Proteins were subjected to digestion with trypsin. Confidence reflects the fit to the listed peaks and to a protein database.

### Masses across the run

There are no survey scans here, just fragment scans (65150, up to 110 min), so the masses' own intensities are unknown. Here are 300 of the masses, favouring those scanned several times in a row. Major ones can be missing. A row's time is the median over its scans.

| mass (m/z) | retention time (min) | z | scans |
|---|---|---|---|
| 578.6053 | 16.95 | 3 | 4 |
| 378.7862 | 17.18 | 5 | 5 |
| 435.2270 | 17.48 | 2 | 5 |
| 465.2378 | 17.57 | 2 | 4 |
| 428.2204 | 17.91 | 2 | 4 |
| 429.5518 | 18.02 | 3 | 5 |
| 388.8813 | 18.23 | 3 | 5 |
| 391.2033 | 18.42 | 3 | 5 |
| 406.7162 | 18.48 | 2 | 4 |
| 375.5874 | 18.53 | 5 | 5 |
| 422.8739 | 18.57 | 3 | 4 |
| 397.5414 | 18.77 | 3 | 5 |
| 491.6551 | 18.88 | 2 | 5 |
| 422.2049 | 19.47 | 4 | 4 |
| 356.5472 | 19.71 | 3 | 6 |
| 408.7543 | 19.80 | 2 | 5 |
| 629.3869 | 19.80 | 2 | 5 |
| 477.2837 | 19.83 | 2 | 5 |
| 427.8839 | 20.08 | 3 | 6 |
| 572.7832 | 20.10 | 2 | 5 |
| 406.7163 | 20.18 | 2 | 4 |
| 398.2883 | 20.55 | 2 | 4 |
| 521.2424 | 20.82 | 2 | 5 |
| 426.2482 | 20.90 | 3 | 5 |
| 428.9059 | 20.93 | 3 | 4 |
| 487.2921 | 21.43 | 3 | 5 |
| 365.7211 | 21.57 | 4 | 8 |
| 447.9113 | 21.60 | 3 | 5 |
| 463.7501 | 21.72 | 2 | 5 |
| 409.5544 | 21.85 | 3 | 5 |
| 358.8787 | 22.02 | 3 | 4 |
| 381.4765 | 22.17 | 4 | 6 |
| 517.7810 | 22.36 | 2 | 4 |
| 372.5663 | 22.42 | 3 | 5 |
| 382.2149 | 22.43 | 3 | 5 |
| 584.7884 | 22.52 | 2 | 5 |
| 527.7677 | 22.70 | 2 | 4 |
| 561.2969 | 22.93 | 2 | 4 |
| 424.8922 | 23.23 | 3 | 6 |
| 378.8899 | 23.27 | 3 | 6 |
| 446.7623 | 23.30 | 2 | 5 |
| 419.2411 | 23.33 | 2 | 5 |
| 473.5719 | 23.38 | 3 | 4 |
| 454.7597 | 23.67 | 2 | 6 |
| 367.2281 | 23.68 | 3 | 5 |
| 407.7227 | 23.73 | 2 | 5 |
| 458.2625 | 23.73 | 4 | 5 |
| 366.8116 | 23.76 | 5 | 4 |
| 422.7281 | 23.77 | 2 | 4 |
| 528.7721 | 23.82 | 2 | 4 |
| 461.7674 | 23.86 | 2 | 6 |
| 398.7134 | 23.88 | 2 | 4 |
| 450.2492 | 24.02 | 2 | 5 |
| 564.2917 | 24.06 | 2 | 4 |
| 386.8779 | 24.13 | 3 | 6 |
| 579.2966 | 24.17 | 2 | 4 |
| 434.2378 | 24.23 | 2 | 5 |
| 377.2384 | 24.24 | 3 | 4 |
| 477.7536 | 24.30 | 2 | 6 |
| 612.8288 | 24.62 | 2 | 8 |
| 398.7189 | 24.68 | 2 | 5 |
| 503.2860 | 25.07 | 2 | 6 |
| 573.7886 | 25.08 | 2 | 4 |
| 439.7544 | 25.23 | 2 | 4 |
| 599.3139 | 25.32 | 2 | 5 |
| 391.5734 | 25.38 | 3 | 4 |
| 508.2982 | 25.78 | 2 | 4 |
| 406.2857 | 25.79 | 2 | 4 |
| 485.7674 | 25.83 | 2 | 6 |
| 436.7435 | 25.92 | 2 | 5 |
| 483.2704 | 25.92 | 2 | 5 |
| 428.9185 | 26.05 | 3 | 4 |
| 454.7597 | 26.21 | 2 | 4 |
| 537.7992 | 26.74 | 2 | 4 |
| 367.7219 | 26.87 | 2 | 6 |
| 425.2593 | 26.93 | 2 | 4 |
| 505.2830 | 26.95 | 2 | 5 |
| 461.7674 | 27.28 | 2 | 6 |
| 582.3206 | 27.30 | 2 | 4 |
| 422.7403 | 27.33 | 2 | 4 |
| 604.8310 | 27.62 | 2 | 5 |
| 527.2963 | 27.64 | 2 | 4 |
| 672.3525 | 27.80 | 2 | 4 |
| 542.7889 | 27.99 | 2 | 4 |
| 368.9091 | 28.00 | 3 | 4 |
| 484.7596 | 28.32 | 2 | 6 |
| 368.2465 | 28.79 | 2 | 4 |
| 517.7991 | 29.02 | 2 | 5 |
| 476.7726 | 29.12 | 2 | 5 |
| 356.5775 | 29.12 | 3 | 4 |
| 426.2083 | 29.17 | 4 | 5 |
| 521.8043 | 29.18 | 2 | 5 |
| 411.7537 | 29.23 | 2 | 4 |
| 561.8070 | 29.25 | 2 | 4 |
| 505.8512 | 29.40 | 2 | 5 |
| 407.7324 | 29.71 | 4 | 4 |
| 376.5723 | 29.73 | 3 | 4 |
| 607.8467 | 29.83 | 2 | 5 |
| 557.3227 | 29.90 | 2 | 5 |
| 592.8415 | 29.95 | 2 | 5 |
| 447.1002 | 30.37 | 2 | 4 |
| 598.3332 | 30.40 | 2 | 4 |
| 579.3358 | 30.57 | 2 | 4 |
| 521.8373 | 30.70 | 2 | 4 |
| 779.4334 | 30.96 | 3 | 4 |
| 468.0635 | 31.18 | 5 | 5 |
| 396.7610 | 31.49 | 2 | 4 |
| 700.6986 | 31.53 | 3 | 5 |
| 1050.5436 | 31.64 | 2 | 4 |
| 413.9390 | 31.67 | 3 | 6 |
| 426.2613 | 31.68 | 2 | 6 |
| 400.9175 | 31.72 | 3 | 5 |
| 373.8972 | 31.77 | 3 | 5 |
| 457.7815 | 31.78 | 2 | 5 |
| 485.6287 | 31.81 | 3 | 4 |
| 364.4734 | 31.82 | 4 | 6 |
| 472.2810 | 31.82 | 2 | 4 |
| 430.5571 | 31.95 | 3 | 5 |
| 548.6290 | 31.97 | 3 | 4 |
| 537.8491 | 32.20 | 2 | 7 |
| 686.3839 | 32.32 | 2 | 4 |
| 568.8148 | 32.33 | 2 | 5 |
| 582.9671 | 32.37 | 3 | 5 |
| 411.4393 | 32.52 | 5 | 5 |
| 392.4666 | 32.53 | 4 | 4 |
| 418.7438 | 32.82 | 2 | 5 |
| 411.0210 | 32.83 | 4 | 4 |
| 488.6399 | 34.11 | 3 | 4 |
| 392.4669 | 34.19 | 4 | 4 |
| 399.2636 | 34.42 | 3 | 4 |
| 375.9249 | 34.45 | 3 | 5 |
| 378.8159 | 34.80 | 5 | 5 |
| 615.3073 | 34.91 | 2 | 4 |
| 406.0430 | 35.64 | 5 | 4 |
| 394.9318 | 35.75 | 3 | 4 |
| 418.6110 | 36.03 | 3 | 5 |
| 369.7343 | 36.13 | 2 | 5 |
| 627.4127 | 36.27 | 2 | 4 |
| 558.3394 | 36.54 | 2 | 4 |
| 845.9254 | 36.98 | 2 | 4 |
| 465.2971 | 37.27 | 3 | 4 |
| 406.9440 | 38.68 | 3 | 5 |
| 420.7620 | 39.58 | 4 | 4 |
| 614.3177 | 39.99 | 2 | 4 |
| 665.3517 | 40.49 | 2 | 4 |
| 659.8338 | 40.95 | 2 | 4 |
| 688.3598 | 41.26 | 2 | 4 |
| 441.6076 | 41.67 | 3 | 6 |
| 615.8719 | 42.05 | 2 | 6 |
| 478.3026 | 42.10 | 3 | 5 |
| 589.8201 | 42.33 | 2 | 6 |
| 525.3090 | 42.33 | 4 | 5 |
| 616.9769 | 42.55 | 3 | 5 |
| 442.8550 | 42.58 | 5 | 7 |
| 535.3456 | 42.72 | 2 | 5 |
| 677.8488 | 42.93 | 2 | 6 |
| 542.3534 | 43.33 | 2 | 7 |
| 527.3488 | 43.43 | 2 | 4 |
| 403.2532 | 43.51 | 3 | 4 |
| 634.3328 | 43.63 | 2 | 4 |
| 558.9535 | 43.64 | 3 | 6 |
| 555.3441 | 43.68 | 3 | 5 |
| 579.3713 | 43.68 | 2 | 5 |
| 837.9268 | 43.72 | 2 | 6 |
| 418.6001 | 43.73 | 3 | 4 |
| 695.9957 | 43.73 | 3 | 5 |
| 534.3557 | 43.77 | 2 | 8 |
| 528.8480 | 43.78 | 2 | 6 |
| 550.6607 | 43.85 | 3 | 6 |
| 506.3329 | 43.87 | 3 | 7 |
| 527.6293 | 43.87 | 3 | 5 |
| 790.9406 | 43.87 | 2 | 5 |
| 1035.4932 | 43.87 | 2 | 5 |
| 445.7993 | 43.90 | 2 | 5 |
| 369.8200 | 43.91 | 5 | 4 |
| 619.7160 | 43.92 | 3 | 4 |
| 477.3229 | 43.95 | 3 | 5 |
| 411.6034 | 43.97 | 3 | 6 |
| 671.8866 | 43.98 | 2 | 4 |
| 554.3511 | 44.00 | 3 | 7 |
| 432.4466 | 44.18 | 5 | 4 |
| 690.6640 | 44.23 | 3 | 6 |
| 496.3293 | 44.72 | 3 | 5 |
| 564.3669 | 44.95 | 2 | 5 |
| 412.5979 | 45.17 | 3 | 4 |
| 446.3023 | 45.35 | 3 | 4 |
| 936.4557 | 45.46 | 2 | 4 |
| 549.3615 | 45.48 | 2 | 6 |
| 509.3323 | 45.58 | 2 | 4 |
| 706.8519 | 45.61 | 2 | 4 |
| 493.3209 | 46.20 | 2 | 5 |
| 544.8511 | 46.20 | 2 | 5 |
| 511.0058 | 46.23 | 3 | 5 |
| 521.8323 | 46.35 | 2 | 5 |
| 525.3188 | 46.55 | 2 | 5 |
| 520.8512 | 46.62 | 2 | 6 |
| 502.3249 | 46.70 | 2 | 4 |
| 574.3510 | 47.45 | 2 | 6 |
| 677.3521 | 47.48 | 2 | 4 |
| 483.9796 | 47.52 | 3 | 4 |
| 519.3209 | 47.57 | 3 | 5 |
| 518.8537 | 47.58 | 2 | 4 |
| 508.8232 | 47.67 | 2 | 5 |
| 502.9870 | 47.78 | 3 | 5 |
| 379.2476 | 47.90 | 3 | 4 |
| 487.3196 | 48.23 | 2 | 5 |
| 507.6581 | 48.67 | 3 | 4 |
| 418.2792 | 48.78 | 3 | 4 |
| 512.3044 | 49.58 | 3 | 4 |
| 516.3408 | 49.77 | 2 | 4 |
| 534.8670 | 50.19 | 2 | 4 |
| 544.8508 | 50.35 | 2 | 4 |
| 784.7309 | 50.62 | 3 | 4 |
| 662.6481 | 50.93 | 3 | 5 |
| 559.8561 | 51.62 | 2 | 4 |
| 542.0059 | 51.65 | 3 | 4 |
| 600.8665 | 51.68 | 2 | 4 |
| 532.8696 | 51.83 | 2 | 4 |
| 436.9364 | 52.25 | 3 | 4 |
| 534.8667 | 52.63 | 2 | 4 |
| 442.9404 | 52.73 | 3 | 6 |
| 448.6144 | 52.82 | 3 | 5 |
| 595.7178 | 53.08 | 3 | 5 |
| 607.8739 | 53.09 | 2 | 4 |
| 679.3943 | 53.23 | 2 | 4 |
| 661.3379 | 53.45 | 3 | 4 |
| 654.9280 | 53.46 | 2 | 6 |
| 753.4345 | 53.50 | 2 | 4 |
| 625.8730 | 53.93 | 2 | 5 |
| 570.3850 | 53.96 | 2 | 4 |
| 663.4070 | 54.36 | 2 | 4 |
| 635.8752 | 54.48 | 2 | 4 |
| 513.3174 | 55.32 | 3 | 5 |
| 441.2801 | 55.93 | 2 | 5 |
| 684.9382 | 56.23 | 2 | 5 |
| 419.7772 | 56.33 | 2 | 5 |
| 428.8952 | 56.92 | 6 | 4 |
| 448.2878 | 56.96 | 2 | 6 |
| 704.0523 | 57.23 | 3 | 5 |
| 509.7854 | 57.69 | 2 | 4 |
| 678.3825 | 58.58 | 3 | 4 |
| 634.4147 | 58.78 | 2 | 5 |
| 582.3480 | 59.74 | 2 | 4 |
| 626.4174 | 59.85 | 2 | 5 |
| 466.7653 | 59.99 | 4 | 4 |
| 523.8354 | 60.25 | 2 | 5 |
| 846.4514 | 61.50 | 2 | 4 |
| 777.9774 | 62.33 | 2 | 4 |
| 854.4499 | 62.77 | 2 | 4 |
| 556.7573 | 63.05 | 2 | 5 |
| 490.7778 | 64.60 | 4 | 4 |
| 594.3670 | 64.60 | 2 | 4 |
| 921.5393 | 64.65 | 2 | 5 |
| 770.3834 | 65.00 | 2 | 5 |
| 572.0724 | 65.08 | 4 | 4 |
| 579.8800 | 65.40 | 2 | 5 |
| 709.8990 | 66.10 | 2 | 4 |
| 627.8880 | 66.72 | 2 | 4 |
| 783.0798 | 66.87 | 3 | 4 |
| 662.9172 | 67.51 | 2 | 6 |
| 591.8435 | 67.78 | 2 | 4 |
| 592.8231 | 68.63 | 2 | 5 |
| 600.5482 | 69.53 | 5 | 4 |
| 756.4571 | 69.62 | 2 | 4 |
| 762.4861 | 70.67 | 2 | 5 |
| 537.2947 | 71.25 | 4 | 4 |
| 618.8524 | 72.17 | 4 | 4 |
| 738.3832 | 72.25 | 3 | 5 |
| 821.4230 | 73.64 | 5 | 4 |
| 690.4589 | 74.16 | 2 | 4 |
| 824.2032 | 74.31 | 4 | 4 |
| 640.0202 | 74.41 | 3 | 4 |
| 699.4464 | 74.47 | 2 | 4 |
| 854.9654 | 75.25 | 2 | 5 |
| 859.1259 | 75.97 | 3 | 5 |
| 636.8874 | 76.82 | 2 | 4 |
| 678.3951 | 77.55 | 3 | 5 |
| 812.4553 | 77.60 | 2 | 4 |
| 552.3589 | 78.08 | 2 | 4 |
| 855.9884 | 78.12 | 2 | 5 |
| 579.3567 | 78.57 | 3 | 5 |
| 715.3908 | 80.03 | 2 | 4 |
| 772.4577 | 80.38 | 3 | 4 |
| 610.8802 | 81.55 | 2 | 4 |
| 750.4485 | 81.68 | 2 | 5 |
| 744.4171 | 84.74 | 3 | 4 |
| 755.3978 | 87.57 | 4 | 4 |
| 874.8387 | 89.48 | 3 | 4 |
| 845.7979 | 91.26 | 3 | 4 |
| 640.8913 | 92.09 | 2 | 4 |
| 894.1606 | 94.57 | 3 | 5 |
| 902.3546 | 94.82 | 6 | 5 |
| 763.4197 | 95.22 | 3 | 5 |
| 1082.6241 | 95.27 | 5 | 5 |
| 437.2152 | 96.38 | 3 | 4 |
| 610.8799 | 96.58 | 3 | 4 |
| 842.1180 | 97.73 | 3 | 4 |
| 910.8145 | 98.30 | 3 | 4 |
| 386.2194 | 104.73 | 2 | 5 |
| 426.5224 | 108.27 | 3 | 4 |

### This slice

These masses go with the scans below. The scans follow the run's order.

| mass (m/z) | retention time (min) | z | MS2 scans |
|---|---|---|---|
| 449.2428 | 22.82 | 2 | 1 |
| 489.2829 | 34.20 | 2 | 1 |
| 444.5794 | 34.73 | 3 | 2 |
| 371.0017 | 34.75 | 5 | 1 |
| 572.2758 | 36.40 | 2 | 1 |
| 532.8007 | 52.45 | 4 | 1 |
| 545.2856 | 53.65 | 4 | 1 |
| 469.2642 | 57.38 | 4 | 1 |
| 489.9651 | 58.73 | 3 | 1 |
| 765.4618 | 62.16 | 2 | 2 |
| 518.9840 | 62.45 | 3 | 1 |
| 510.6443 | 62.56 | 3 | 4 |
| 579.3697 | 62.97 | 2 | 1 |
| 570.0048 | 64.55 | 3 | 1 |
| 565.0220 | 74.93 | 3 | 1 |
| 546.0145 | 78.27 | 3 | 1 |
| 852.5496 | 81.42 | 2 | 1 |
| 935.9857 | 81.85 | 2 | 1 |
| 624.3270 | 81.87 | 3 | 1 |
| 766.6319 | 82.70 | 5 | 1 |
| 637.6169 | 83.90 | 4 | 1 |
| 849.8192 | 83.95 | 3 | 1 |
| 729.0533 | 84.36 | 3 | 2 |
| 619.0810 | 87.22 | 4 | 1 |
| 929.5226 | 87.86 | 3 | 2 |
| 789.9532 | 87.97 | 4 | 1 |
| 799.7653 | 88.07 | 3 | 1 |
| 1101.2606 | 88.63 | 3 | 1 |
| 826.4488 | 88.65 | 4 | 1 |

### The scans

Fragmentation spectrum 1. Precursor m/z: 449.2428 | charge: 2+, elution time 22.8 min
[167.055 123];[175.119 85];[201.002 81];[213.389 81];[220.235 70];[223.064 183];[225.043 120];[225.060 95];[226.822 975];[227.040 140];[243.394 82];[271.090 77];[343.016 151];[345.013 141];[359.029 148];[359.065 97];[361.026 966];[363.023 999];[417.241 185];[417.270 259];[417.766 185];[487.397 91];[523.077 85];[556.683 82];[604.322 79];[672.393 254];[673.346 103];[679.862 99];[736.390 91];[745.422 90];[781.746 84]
Candidate: none found

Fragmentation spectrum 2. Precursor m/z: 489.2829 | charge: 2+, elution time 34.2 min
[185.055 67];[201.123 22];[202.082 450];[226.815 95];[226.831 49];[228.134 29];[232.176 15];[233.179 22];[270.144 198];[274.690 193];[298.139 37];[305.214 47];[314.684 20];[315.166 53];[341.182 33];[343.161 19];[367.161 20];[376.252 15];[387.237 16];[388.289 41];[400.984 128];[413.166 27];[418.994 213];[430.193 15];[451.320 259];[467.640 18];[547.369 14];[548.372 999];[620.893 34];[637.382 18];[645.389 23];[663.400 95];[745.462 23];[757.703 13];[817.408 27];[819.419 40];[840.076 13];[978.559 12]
Candidate: SLGGDPK[TMTpro], probability 95%
Marked peaks:
451.320	y1
548.372	y2
663.400	y3
201.123	b2
315.166	b4
430.193	b5
645.389	y3-18
228.134	int LGG
343.161	int LGGD
305.214	cleaved tag

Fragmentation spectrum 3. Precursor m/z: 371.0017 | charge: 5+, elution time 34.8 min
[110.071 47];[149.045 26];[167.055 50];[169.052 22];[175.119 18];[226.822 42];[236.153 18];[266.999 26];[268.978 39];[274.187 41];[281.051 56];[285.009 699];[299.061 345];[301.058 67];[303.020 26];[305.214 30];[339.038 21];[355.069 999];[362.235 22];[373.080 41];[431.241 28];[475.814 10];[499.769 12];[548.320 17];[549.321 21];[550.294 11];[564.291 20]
Candidate: [TMTpro]-RVGEDHEVHVDVR, probability 90%
Marked peaks:
175.119	y1
274.187	y2
431.241	b5^2+
499.769	b6^2+
564.291	b7^2+
110.071	immonium H
305.214	cleaved tag

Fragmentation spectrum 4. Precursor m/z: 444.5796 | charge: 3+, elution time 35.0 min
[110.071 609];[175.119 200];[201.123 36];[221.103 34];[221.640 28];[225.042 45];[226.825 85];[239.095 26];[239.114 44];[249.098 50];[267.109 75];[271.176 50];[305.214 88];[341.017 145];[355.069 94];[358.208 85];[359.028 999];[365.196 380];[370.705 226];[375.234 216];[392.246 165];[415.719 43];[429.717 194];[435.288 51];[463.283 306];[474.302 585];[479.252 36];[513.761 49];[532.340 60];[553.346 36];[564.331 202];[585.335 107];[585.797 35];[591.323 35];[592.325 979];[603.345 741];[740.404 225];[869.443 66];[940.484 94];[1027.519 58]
Candidate: [TMTpro]-SAEHEVSLR, probability 99%
Marked peaks:
175.119	y1
375.234	y3
474.302	y4
603.345	y5
740.404	y6
370.705	y6^2+
869.443	y7
940.484	y8
392.246	b1
463.283	b2
592.325	b3
365.196	b4^2+
429.717	b5^2+
479.252	b6^2+
271.176	y2-17
358.208	y3-17
585.335	y5-18
513.761	b7-18^2+
435.288	a2
564.331	a3
201.123	int SL
239.114	int EH-28
249.098	int EH-18
267.109	int EH
110.071	immonium H
305.214	cleaved tag

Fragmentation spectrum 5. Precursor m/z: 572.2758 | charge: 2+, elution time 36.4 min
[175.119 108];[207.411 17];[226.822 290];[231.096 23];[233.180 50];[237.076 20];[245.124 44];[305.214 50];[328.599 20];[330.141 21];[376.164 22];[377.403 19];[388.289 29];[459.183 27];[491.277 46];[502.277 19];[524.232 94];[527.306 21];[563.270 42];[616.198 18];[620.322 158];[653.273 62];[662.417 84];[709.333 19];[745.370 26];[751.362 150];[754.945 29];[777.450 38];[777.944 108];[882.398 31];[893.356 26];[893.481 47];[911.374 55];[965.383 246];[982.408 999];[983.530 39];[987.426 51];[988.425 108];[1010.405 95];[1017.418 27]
Candidate: [TMTpro]-GEEMMSR, probability 98%
Marked peaks:
175.119	y1
524.232	y4
653.273	y5
491.277	b2
620.322	b3
751.362	b4
882.398	b5
245.124	y2-17
376.164	y3-17
563.270	precursor-18^2+
305.214	cleaved tag

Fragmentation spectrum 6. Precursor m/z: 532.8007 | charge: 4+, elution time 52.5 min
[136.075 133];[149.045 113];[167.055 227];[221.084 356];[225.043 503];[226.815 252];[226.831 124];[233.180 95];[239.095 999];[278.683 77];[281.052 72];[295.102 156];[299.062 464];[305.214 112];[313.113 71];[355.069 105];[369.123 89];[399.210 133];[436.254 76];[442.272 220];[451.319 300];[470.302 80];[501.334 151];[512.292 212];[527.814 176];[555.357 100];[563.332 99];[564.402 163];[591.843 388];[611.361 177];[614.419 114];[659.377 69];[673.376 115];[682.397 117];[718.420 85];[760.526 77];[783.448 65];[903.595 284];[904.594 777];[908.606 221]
Candidate: [TMTpro]-MAK[TMTpro]DAGYTAVISHR, probability 99%
Marked peaks:
399.210	y3
512.292	y4
611.361	y5
682.397	y6
783.448	y7
436.254	b1
470.302	b3^2+
527.814	b4^2+
563.332	b5^2+
591.843	b6^2+
673.376	b7^2+
136.075	immonium Y
305.214	cleaved tag

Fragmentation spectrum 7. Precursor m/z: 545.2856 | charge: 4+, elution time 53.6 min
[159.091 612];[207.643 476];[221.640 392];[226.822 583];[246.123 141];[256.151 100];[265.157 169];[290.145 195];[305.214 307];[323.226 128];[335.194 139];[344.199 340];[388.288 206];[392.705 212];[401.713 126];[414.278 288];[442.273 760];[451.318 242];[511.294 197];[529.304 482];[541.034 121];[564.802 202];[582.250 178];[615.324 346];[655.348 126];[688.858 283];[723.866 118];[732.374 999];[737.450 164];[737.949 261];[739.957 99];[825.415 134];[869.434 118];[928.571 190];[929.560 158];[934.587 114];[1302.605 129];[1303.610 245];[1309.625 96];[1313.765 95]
Candidate: [TMTpro]-HSWSFTNK[TMTpro]YEDR, probability 99%
Marked peaks:
290.145	y2
582.250	y4
564.802	y6^2+
615.324	y7^2+
688.858	y8^2+
732.374	y9^2+
825.415	y10^2+
442.273	b1
221.640	b1^2+
529.304	b2
265.157	b2^2+
401.713	b4^2+
723.866	y9-17^2+
511.294	b2-18
256.151	b2-18^2+
392.705	b4-18^2+
414.278	a1
159.091	immonium W
305.214	cleaved tag

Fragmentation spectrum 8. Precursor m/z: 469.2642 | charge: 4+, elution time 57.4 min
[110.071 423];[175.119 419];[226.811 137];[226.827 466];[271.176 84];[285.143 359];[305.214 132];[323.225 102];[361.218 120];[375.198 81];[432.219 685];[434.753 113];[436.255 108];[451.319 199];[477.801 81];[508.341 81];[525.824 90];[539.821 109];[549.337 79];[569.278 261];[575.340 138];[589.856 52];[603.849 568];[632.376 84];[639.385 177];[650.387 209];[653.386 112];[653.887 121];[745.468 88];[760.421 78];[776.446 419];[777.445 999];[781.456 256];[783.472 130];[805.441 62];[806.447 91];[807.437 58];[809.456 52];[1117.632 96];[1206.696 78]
Candidate: [TMTpro]-PYRFPLAGVHGAER, probability 99%
Marked peaks:
175.119	y1
375.198	y3
432.219	y4
569.278	y5
285.143	y5^2+
361.218	b3^2+
434.753	b4^2+
539.821	b6^2+
575.340	b7^2+
1206.696	b8
603.849	b8^2+
653.386	b9^2+
110.071	immonium H
305.214	cleaved tag
653.887	b9^2+ M+1

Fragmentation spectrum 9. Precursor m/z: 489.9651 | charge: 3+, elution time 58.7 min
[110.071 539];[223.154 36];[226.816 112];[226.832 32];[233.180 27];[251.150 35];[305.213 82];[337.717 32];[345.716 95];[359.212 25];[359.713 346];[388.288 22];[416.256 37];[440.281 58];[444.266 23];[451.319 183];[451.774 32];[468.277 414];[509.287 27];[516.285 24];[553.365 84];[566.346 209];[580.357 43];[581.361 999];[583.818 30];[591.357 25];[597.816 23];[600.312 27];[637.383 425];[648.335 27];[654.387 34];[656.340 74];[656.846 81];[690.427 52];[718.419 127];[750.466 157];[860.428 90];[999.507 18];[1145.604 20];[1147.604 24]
Candidate: [TMTpro]-YLHLADK[TMTpro], probability 99%
Marked peaks:
451.319	y1
566.346	y2
637.383	y3
750.466	y4
444.266	y5^2+
468.277	b1
581.361	b2
718.419	b3
359.713	b3^2+
416.256	b4^2+
451.774	b5^2+
509.287	b6^2+
440.281	a1
553.365	a2
690.427	a3
223.154	int LH-28
251.150	int LH
110.071	immonium H
305.213	cleaved tag

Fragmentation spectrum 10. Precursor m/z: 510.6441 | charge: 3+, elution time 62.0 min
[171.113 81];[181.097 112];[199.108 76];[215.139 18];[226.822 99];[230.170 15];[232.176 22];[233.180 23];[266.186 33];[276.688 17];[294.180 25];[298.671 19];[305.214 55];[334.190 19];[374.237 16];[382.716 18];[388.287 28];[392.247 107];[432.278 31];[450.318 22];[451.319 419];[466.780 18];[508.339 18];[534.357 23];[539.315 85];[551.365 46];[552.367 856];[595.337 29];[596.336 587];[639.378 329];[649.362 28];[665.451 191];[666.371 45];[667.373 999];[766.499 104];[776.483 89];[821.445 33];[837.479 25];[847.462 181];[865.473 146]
Candidate: [TMTpro]-SFGAPTITK[TMTpro], probability 99%
Marked peaks:
451.319	y1
552.367	y2
276.688	y2^2+
665.451	y3
766.499	y4
432.278	y5^2+
392.247	b1
539.315	b2
596.336	b3
667.373	b4
865.473	b6
534.357	y2-18
649.362	b4-18
847.462	b6-18
639.378	a4
837.479	a6
171.113	int PT-28
181.097	int PT-18
199.108	int PT
215.139	int TI
305.214	cleaved tag

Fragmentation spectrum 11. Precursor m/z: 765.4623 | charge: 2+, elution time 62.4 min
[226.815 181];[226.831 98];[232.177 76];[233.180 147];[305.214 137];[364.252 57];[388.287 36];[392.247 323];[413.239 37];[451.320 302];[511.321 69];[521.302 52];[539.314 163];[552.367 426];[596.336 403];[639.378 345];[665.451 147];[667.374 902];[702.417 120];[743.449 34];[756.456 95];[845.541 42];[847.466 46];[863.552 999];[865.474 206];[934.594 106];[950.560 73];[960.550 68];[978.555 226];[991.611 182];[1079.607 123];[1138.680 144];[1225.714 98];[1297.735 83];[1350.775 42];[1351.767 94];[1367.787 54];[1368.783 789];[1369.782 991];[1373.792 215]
The same neutral mass as scan 10, in a different charge state and at about the same time. Recurring here: scan 10's b1, b2, b3, b4, b6, y1, y2 and y3.
Candidate: [TMTpro]-SFGAPTITK[TMTpro], probability 99%
Marked peaks:
451.320	y1
552.367	y2
665.451	y3
863.552	y5
934.594	y6
991.611	y7
1138.680	y8
392.247	b1
539.314	b2
596.336	b3
667.374	b4
865.474	b6
978.555	b7
1079.607	b8
845.541	y5-18
521.302	b2-18
847.466	b6-18
960.550	b7-18
364.252	a1
511.321	a2
639.378	a4
950.560	a7
756.456	precursor-18^2+
413.239	int PTIT
305.214	cleaved tag

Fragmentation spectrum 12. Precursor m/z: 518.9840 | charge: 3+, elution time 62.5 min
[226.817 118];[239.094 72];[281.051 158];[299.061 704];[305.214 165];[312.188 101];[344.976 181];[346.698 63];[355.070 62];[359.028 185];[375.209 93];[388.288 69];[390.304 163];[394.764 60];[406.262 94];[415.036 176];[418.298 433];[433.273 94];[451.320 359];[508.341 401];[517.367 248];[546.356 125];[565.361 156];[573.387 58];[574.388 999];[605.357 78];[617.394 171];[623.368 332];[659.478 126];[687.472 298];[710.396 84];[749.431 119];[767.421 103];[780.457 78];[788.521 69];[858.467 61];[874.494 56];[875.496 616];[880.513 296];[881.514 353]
Candidate: [TMTpro]-IVGITGSN[Deamidated]GK[TMTpro], probability 99%
Marked peaks:
451.320	y1
508.341	y2
623.368	y3
312.188	y3^2+
710.396	y4
767.421	y5
418.298	b1
517.367	b2
574.388	b3
687.472	b4
788.521	b5
605.357	y3-18
346.698	y4-18^2+
375.209	y5-18^2+
390.304	a1
659.478	a4
305.214	cleaved tag

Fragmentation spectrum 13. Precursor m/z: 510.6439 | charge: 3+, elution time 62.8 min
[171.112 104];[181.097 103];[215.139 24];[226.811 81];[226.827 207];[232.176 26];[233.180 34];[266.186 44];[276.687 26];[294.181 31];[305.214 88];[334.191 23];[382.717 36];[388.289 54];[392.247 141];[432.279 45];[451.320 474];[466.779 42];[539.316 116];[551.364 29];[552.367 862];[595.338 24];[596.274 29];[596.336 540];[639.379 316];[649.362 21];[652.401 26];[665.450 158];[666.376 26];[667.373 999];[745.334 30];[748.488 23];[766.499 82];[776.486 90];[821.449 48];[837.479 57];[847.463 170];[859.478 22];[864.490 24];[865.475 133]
The same neutral mass as scan 11, at another charge and at about the same time. Recurring here: scan 11's b1, b2, b3, b4, b6, y1, y2 and y3.
Candidate: [TMTpro]-SFGAPTITK[TMTpro], probability 99%
Marked peaks:
451.320	y1
552.367	y2
276.687	y2^2+
665.450	y3
766.499	y4
432.279	y5^2+
392.247	b1
539.316	b2
596.336	b3
667.373	b4
865.475	b6
748.488	y4-18
649.362	b4-18
847.463	b6-18
639.379	a4
837.479	a6
215.139	int TI
305.214	cleaved tag

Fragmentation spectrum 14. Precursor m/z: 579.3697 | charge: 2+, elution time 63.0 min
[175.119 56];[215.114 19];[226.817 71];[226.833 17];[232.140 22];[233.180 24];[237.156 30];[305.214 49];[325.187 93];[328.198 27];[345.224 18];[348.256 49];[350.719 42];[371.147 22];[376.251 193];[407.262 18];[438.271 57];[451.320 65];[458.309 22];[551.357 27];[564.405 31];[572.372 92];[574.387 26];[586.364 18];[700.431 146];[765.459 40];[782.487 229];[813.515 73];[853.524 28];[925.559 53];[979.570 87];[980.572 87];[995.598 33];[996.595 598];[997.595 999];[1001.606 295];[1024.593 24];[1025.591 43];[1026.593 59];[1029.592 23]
Candidate: [TMTpro]-APVQLLGR, probability 99%
Marked peaks:
175.119	y1
232.140	y2
345.224	y3
458.309	y4
586.364	y5
782.487	y7
376.251	b1
572.372	b3
700.431	b4
813.515	b5
215.114	y2-17
328.198	y3-17
765.459	y7-17
348.256	a1
325.187	int PVQ
438.271	int PVQL
551.357	int PVQLL
305.214	cleaved tag

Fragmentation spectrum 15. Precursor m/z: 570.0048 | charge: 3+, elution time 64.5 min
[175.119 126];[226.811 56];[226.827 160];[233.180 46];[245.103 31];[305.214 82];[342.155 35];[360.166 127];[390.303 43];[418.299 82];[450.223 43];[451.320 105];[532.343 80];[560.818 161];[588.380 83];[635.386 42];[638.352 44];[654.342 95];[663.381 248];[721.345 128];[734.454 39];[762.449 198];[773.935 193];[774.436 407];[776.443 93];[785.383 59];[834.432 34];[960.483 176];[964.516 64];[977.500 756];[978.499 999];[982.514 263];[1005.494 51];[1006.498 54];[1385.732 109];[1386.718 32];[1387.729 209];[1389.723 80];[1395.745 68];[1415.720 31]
Candidate: none found

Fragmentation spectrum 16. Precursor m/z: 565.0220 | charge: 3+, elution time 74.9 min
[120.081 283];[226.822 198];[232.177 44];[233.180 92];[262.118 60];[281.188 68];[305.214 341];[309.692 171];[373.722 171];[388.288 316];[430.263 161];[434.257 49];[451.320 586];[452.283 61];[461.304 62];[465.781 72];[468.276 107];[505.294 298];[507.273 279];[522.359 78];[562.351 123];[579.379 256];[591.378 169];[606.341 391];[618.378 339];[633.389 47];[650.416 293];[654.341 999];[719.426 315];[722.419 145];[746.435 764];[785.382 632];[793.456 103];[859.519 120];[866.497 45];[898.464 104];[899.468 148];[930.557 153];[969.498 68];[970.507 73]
Candidate: [TMTpro]-EALQLALAQK[TMTpro], probability 99%
Marked peaks:
451.320	y1
579.379	y2
650.416	y3
434.257	b1
505.294	b2
618.378	b3
746.435	b4
859.519	b5
930.557	b6
562.351	y2-17
633.389	y3-17
305.214	cleaved tag

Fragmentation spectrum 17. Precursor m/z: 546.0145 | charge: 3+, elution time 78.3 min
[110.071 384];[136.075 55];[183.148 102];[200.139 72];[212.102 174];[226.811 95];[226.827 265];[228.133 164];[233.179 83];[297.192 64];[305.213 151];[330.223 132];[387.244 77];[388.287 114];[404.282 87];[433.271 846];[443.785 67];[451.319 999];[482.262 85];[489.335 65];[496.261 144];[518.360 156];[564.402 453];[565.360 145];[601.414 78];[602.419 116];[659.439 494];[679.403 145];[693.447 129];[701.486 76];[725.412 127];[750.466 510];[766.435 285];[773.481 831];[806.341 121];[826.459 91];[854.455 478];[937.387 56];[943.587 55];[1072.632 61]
Candidate: [TMTpro]-QIINIGELK[TMTpro], probability 99%
Marked peaks:
451.319	y1
564.402	y2
693.447	y3
750.466	y4
433.271	b1
659.439	b3
773.481	b4
943.587	b6
1072.632	b7
518.360	a2
200.139	int IN-28
228.133	int IN
305.213	cleaved tag
Likely co-fragmented peptide: [TMTpro]-LALVMGAEGEGMR, charge 3, m/z 546.63; its peaks: b2 489.335, b3 602.419, b4 701.486, y8 806.341, y9 937.387

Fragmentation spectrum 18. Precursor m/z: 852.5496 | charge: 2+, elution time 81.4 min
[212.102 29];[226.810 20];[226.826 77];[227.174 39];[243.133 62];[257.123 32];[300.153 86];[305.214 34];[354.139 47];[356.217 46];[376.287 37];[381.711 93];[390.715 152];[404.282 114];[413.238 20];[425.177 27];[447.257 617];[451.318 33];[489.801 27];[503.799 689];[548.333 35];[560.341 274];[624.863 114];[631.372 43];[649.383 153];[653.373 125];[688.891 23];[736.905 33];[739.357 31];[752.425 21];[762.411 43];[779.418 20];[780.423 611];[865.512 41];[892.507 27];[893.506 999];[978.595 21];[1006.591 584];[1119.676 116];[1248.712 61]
Candidate: no peptide assigned

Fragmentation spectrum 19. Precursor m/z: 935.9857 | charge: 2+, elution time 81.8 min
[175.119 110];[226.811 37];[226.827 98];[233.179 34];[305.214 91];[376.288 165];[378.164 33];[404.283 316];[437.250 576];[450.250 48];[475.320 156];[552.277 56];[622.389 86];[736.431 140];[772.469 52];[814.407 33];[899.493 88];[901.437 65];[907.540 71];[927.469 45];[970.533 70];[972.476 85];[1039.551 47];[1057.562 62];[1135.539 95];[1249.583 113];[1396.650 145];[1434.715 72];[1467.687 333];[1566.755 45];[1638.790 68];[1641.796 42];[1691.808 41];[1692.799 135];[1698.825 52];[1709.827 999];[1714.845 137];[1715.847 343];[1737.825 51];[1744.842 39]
Candidate: [TMTpro]-VAFNYASYVDYVR, probability 99%
Marked peaks:
175.119	y1
437.250	y3
552.277	y4
814.407	y6
901.437	y7
972.476	y8
1135.539	y9
1249.583	y10
1396.650	y11
1467.687	y12
404.283	b1
475.320	b2
622.389	b3
736.431	b4
899.493	b5
970.533	b6
1057.562	b7
1434.715	b10
1039.551	b7-18
376.288	a1
927.469	precursor-17^2+
378.164	int YVD
305.214	cleaved tag

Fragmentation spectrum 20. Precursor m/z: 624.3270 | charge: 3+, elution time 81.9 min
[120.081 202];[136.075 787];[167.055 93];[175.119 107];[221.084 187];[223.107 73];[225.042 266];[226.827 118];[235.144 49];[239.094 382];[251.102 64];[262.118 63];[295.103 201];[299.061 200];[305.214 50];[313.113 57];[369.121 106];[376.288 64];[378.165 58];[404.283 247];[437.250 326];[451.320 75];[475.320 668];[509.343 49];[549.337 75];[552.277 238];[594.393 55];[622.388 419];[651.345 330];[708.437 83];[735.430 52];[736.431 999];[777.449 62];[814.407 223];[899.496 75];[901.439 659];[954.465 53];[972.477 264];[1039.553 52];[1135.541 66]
Same neutral mass as scan 19, at another charge and at about the same time. Recurring here: that scan's b5, y1, y3, y4, y6, y7, y8 and y9.
Candidate: [TMTpro]-VAFNYASYVDYVR, probability 99%
Marked peaks:
175.119	y1
437.250	y3
552.277	y4
651.345	y5
814.407	y6
901.439	y7
972.477	y8
1135.541	y9
404.283	b1
475.320	b2
622.388	b3
736.431	b4
899.496	b5
954.465	y8-18
1039.553	b7-18
376.288	a1
594.393	a3
708.437	a4
223.107	int SY-28
251.102	int SY
262.118	int FN
378.165	int YVD
120.081	immonium F
136.075	immonium Y
305.214	cleaved tag

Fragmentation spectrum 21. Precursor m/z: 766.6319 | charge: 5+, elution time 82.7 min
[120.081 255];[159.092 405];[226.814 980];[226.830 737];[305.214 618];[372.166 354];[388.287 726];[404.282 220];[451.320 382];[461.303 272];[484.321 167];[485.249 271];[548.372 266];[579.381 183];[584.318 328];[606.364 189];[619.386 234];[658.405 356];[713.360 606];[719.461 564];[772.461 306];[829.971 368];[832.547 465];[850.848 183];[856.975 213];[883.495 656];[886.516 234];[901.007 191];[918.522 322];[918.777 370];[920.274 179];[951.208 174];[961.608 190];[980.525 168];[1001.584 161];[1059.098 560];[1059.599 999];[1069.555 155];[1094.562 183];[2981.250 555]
Candidate: FSHLVEPGLNWK[TMTpro]PTFIDEVK[TMTpro]PVNVEAVR, probability 90%
Marked peaks:
883.495	y8
658.405	y9^2+
772.461	y11^2+
829.971	y12^2+
886.516	y13^2+
1059.098	y16^2+
372.166	b3
485.249	b4
584.318	b5
713.360	b6
980.525	b9
1094.562	b10
856.975	b12^2+
120.081	immonium F
159.092	immonium W
305.214	cleaved tag
1059.599	y16^2+ M+1

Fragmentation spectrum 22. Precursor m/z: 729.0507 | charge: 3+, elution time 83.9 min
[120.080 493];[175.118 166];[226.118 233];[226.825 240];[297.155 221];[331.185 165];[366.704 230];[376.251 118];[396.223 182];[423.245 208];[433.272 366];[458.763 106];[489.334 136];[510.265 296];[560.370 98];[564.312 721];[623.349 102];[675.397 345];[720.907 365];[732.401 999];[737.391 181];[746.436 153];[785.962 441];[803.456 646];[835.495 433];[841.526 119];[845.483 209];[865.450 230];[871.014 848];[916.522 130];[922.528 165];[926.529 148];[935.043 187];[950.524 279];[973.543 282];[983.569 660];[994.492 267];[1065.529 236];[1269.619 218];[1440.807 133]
Candidate: [TMTpro]-QMPALAGFAEQNISFTR, probability 99%
Marked peaks:
175.118	y1
510.265	y4
623.349	y5
737.391	y6
865.450	y7
994.492	y8
1065.529	y9
1269.619	y11
433.272	b1
564.312	b2
732.401	b4
845.483	b5
916.522	b6
973.543	b7
120.080	immonium F
Likely co-fragmented peptide: [TMTpro]-ALADAGFPQAVIPPHERPFIPVLR, charge 4, m/z 729.67; its peaks: b2 489.334, b3 560.370, b4 675.397, b5 746.436, b6 803.456, y7 841.526, b7 950.524

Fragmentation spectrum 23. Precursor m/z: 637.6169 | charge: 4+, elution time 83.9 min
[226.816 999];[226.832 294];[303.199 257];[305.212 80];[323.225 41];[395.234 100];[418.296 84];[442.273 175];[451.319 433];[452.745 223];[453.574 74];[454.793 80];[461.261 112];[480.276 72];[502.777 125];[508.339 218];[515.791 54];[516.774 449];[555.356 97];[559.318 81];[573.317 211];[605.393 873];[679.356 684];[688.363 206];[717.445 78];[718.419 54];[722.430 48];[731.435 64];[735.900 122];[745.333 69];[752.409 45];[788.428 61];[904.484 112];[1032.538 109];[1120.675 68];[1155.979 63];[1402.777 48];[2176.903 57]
Candidate: [TMTpro]-HIYADQIETLLNQVPGK[TMTpro], probability 99%
Marked peaks:
451.319	y1
508.339	y2
605.393	y3
303.199	y3^2+
442.273	b1
555.356	b2
718.419	b3
395.234	b4^2+
904.484	b5
452.745	b5^2+
1032.538	b6
516.774	b6^2+
573.317	b7^2+
688.363	b9^2+
679.356	b9-18^2+
735.900	b10-18^2+
305.212	cleaved tag

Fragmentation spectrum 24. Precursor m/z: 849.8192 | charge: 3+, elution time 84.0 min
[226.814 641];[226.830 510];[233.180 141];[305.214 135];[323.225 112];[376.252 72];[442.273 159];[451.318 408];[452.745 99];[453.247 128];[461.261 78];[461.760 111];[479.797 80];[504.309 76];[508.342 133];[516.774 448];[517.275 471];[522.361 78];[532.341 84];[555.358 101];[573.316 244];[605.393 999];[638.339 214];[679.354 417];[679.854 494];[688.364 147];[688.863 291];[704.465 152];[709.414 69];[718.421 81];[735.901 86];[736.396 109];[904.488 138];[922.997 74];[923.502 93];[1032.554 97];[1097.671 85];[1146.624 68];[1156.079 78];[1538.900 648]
Same neutral mass as scan 23, at another charge and at about the same time. The peaks in common include that scan's b5^2+, b6, b6^2+, b7^2+, b9^2+, y1, y2 and y3.
Candidate: [TMTpro]-HIYADQIETLLNQVPGK[TMTpro], probability 99%
Marked peaks:
451.318	y1
508.342	y2
605.393	y3
704.465	y4
442.273	b1
555.358	b2
718.421	b3
904.488	b5
452.745	b5^2+
1032.554	b6
516.774	b6^2+
573.316	b7^2+
688.364	b9^2+
679.354	b9-18^2+
679.854	b9-17^2+
735.901	b10-18^2+
736.396	b10-17^2+
305.214	cleaved tag
517.275	b6^2+ M+1

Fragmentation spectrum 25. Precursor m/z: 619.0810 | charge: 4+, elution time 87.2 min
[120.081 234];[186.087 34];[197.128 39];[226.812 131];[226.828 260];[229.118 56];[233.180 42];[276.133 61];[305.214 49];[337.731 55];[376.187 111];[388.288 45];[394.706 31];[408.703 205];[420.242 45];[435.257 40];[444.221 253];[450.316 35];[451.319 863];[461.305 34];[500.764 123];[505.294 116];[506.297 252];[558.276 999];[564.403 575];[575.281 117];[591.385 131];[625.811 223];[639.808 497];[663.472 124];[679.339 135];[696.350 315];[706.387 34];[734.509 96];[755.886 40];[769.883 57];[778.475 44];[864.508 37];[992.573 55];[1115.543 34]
Candidate: [TMTpro]-DMQHALDYLFADGQLK[TMTpro], probability 99%
Marked peaks:
451.319	y1
564.403	y2
864.508	y5
420.242	b1
679.339	b3
408.703	b4^2+
444.221	b5^2+
500.764	b6^2+
1115.543	b7
558.276	b7^2+
639.808	b8^2+
696.350	b9^2+
769.883	b10^2+
186.087	int GQ
229.118	int LD
120.081	immonium F
305.214	cleaved tag

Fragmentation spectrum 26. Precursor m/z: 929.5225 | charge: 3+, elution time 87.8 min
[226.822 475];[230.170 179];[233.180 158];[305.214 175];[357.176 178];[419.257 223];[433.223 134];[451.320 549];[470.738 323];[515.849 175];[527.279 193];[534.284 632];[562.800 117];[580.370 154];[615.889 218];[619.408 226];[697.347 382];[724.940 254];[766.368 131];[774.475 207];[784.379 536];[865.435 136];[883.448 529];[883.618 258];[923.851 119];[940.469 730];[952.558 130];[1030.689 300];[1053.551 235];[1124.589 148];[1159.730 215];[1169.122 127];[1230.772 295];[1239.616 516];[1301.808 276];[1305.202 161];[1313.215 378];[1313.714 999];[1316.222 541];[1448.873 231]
Candidate: [TMTpro]-NDYSVGLADVFAAEFK[TMTpro]K[TMTpro], probability 99%
Marked peaks:
451.320	y1
883.618	y2
1030.689	y3
515.849	y3^2+
1159.730	y4
580.370	y4^2+
1230.772	y5
615.889	y5^2+
1301.808	y6
1448.873	y7
724.940	y7^2+
774.475	y8^2+
952.558	y12^2+
419.257	b1
534.284	b2
697.347	b3
784.379	b4
883.448	b5
940.469	b6
1053.551	b7
1124.589	b8
1239.616	b9
766.368	b4-18
865.435	b5-18
923.851	precursor-17^3+
357.176	int GLAD
305.214	cleaved tag

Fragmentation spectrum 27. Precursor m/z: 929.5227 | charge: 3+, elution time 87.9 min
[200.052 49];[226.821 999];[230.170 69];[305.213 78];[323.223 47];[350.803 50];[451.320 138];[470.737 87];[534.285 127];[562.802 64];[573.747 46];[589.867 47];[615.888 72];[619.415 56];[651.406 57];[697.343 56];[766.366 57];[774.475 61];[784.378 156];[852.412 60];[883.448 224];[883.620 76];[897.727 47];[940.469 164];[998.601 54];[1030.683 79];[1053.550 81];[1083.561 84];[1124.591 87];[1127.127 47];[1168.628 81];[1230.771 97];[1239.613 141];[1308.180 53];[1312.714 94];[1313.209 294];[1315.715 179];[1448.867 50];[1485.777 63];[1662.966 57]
Same precursor as scan 26 and at about the same time. Recurring here: scan 26's b9, y1, y2, y3, y5, y5^2+, y7 and y8^2+.
Candidate: [TMTpro]-NDYSVGLADVFAAEFK[TMTpro]K[TMTpro], probability 99%
Marked peaks:
451.320	y1
883.620	y2
1030.683	y3
1230.771	y5
615.888	y5^2+
651.406	y6^2+
1448.867	y7
774.475	y8^2+
1662.966	y9
1127.127	y15^2+
534.285	b2
697.343	b3
784.378	b4
883.448	b5
940.469	b6
1053.550	b7
1124.591	b8
1239.613	b9
1168.628	b16^2+
766.366	b4-18
305.213	cleaved tag

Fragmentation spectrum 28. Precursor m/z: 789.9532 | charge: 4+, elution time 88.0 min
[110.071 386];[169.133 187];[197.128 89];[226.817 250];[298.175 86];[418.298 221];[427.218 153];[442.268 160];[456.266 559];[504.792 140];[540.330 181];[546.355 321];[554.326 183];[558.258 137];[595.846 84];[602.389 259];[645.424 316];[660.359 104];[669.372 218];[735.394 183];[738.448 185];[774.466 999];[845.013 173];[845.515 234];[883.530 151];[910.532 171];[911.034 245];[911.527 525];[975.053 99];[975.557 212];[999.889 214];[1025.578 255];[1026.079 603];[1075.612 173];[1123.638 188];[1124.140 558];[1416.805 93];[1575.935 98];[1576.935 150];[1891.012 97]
Candidate: [TMTpro]-IQVEHPVTEMITGVDLIK[TMTpro]EQLR, probability 99%
Marked peaks:
602.389	y7^2+
1575.935	y11
845.013	y12^2+
910.532	y13^2+
975.053	y14^2+
1025.578	y15^2+
1123.638	y17^2+
418.298	b1
546.355	b2
645.424	b3
774.466	b4
911.527	b5
456.266	b5^2+
504.792	b6^2+
554.326	b7^2+
669.372	b9^2+
595.846	b8-18^2+
883.530	a5
169.133	int PV-28
197.128	int PV
298.175	int PVT
427.218	int PVTE
558.258	int PVTEM
110.071	immonium H
845.515	y12^2+ M+1
911.034	y13^2+ M+1
975.557	y14^2+ M+1
1026.079	y15^2+ M+1
1576.935	y11 M+1

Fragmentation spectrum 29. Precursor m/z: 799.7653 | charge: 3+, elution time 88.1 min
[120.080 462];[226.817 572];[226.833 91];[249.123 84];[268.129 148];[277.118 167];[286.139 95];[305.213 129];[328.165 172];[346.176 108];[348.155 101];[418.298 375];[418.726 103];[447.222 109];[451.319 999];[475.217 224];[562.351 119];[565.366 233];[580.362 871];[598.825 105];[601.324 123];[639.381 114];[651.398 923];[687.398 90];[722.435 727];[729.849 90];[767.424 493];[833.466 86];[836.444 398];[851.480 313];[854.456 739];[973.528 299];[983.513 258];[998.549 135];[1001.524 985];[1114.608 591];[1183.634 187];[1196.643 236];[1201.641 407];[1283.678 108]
Candidate: [TMTpro]-LFSDSFISPTFEAAEK[TMTpro], probability 99%
Marked peaks:
451.319	y1
580.362	y2
651.398	y3
722.435	y4
851.480	y5
998.549	y6
1196.643	y8
598.825	y8^2+
1283.678	y9
418.298	b1
565.366	b2
767.424	b4
854.456	b5
1001.524	b6
1114.608	b7
1201.641	b8
562.351	y2-18
833.466	y5-18
836.444	b5-18
983.513	b6-18
1183.634	b8-18
973.528	a6
249.123	int TF
268.129	int SPT-18
277.118	int FE
286.139	int SPT
328.165	int PTF-18
346.176	int PTF
348.155	int FEA
475.217	int PTFE
120.080	immonium F
305.213	cleaved tag

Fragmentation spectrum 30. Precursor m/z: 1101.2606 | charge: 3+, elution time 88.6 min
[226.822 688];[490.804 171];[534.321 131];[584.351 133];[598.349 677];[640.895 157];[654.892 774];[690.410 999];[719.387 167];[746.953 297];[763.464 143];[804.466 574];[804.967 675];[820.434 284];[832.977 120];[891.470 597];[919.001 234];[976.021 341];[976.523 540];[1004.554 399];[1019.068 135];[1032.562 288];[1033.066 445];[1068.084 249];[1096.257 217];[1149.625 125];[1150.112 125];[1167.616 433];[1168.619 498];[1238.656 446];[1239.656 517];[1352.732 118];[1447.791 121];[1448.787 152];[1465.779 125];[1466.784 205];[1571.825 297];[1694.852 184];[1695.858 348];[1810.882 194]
Candidate: [TMTpro]-K[TMTpro]NESQLALDGGDNLAYIATSMVNLR, probability 99%
Marked peaks:
719.387	y6
820.434	y7
891.470	y8
1004.554	y9
1167.616	y10
1238.656	y11
1465.779	y13
1694.852	y16
490.804	b3^2+
534.321	b4^2+
598.349	b5^2+
654.892	b6^2+
690.410	b7^2+
746.953	b8^2+
804.466	b9^2+
832.977	b10^2+
919.001	b12^2+
976.021	b13^2+
1032.562	b14^2+
1068.084	b15^2+
804.967	b9^2+ M+1
976.523	b13^2+ M+1
1033.066	b14^2+ M+1
1168.619	y10 M+1
1239.656	y11 M+1
1466.784	y13 M+1
1695.858	y16 M+1

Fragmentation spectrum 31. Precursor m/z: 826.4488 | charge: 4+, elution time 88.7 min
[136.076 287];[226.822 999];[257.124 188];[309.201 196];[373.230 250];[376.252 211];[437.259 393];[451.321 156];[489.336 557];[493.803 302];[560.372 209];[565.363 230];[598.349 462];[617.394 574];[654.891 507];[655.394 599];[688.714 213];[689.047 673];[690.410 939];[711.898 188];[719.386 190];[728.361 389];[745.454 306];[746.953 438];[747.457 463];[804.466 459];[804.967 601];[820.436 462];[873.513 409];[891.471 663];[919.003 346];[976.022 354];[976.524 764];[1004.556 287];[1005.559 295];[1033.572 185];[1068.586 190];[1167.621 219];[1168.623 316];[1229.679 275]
Candidate: [TMTpro]-K[TMTpro]NESQLALDGGDNLAYIATSMVNLR via the M+1 peak, probability 98%
Marked peaks:
719.386	y6
820.436	y7
891.471	y8
1004.556	y9
1167.621	y10
598.349	b5^2+
654.891	b6^2+
690.410	b7^2+
746.953	b8^2+
804.466	b9^2+
919.003	b12^2+
976.022	b13^2+
136.076	immonium Y
655.394	b6^2+ M+1
747.457	b8^2+ M+1
804.967	b9^2+ M+1
976.524	b13^2+ M+1
1005.559	y9 M+1
1168.623	y10 M+1

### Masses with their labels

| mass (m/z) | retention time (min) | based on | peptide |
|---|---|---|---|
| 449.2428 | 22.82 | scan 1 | unknown |
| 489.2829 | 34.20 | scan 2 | SLGGDPK[TMTpro] |
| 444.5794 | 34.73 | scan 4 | [TMTpro]-SAEHEVSLR |
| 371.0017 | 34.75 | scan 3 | [TMTpro]-RVGEDHEVHVDVR |
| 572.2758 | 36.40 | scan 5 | [TMTpro]-GEEMMSR |
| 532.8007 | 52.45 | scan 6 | [TMTpro]-MAK[TMTpro]DAGYTAVISHR |
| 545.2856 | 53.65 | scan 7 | [TMTpro]-HSWSFTNK[TMTpro]YEDR |
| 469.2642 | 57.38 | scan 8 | [TMTpro]-PYRFPLAGVHGAER |
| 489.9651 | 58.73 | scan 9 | [TMTpro]-YLHLADK[TMTpro] |
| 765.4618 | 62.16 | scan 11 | [TMTpro]-SFGAPTITK[TMTpro] |
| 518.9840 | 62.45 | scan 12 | [TMTpro]-IVGITGSN[Deamidated]GK[TMTpro] |
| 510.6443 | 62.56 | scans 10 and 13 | [TMTpro]-SFGAPTITK[TMTpro] |
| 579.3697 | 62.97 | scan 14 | [TMTpro]-APVQLLGR |
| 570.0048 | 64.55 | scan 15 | unknown |
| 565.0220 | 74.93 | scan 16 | [TMTpro]-EALQLALAQK[TMTpro] |
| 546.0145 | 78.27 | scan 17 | [TMTpro]-QIINIGELK[TMTpro] |
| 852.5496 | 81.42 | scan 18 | unknown |
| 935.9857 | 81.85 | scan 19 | [TMTpro]-VAFNYASYVDYVR |
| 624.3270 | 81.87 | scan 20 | [TMTpro]-VAFNYASYVDYVR |
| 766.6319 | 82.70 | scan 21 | FSHLVEPGLNWK[TMTpro]PTFIDEVK[TMTpro]PVNVEAVR |
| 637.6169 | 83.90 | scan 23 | [TMTpro]-HIYADQIETLLNQVPGK[TMTpro] |
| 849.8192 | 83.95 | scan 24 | [TMTpro]-HIYADQIETLLNQVPGK[TMTpro] |
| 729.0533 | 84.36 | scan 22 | [TMTpro]-QMPALAGFAEQNISFTR |
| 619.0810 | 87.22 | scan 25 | [TMTpro]-DMQHALDYLFADGQLK[TMTpro] |
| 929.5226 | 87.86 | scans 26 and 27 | [TMTpro]-NDYSVGLADVFAAEFK[TMTpro]K[TMTpro] |
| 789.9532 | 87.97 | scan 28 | [TMTpro]-IQVEHPVTEMITGVDLIK[TMTpro]EQLR |
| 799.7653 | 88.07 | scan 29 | [TMTpro]-LFSDSFISPTFEAAEK[TMTpro] |
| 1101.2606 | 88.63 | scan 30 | [TMTpro]-K[TMTpro]NESQLALDGGDNLAYIATSMVNLR |
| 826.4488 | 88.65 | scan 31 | [TMTpro]-K[TMTpro]NESQLALDGGDNLAYIATSMVNLR via the M+1 peak |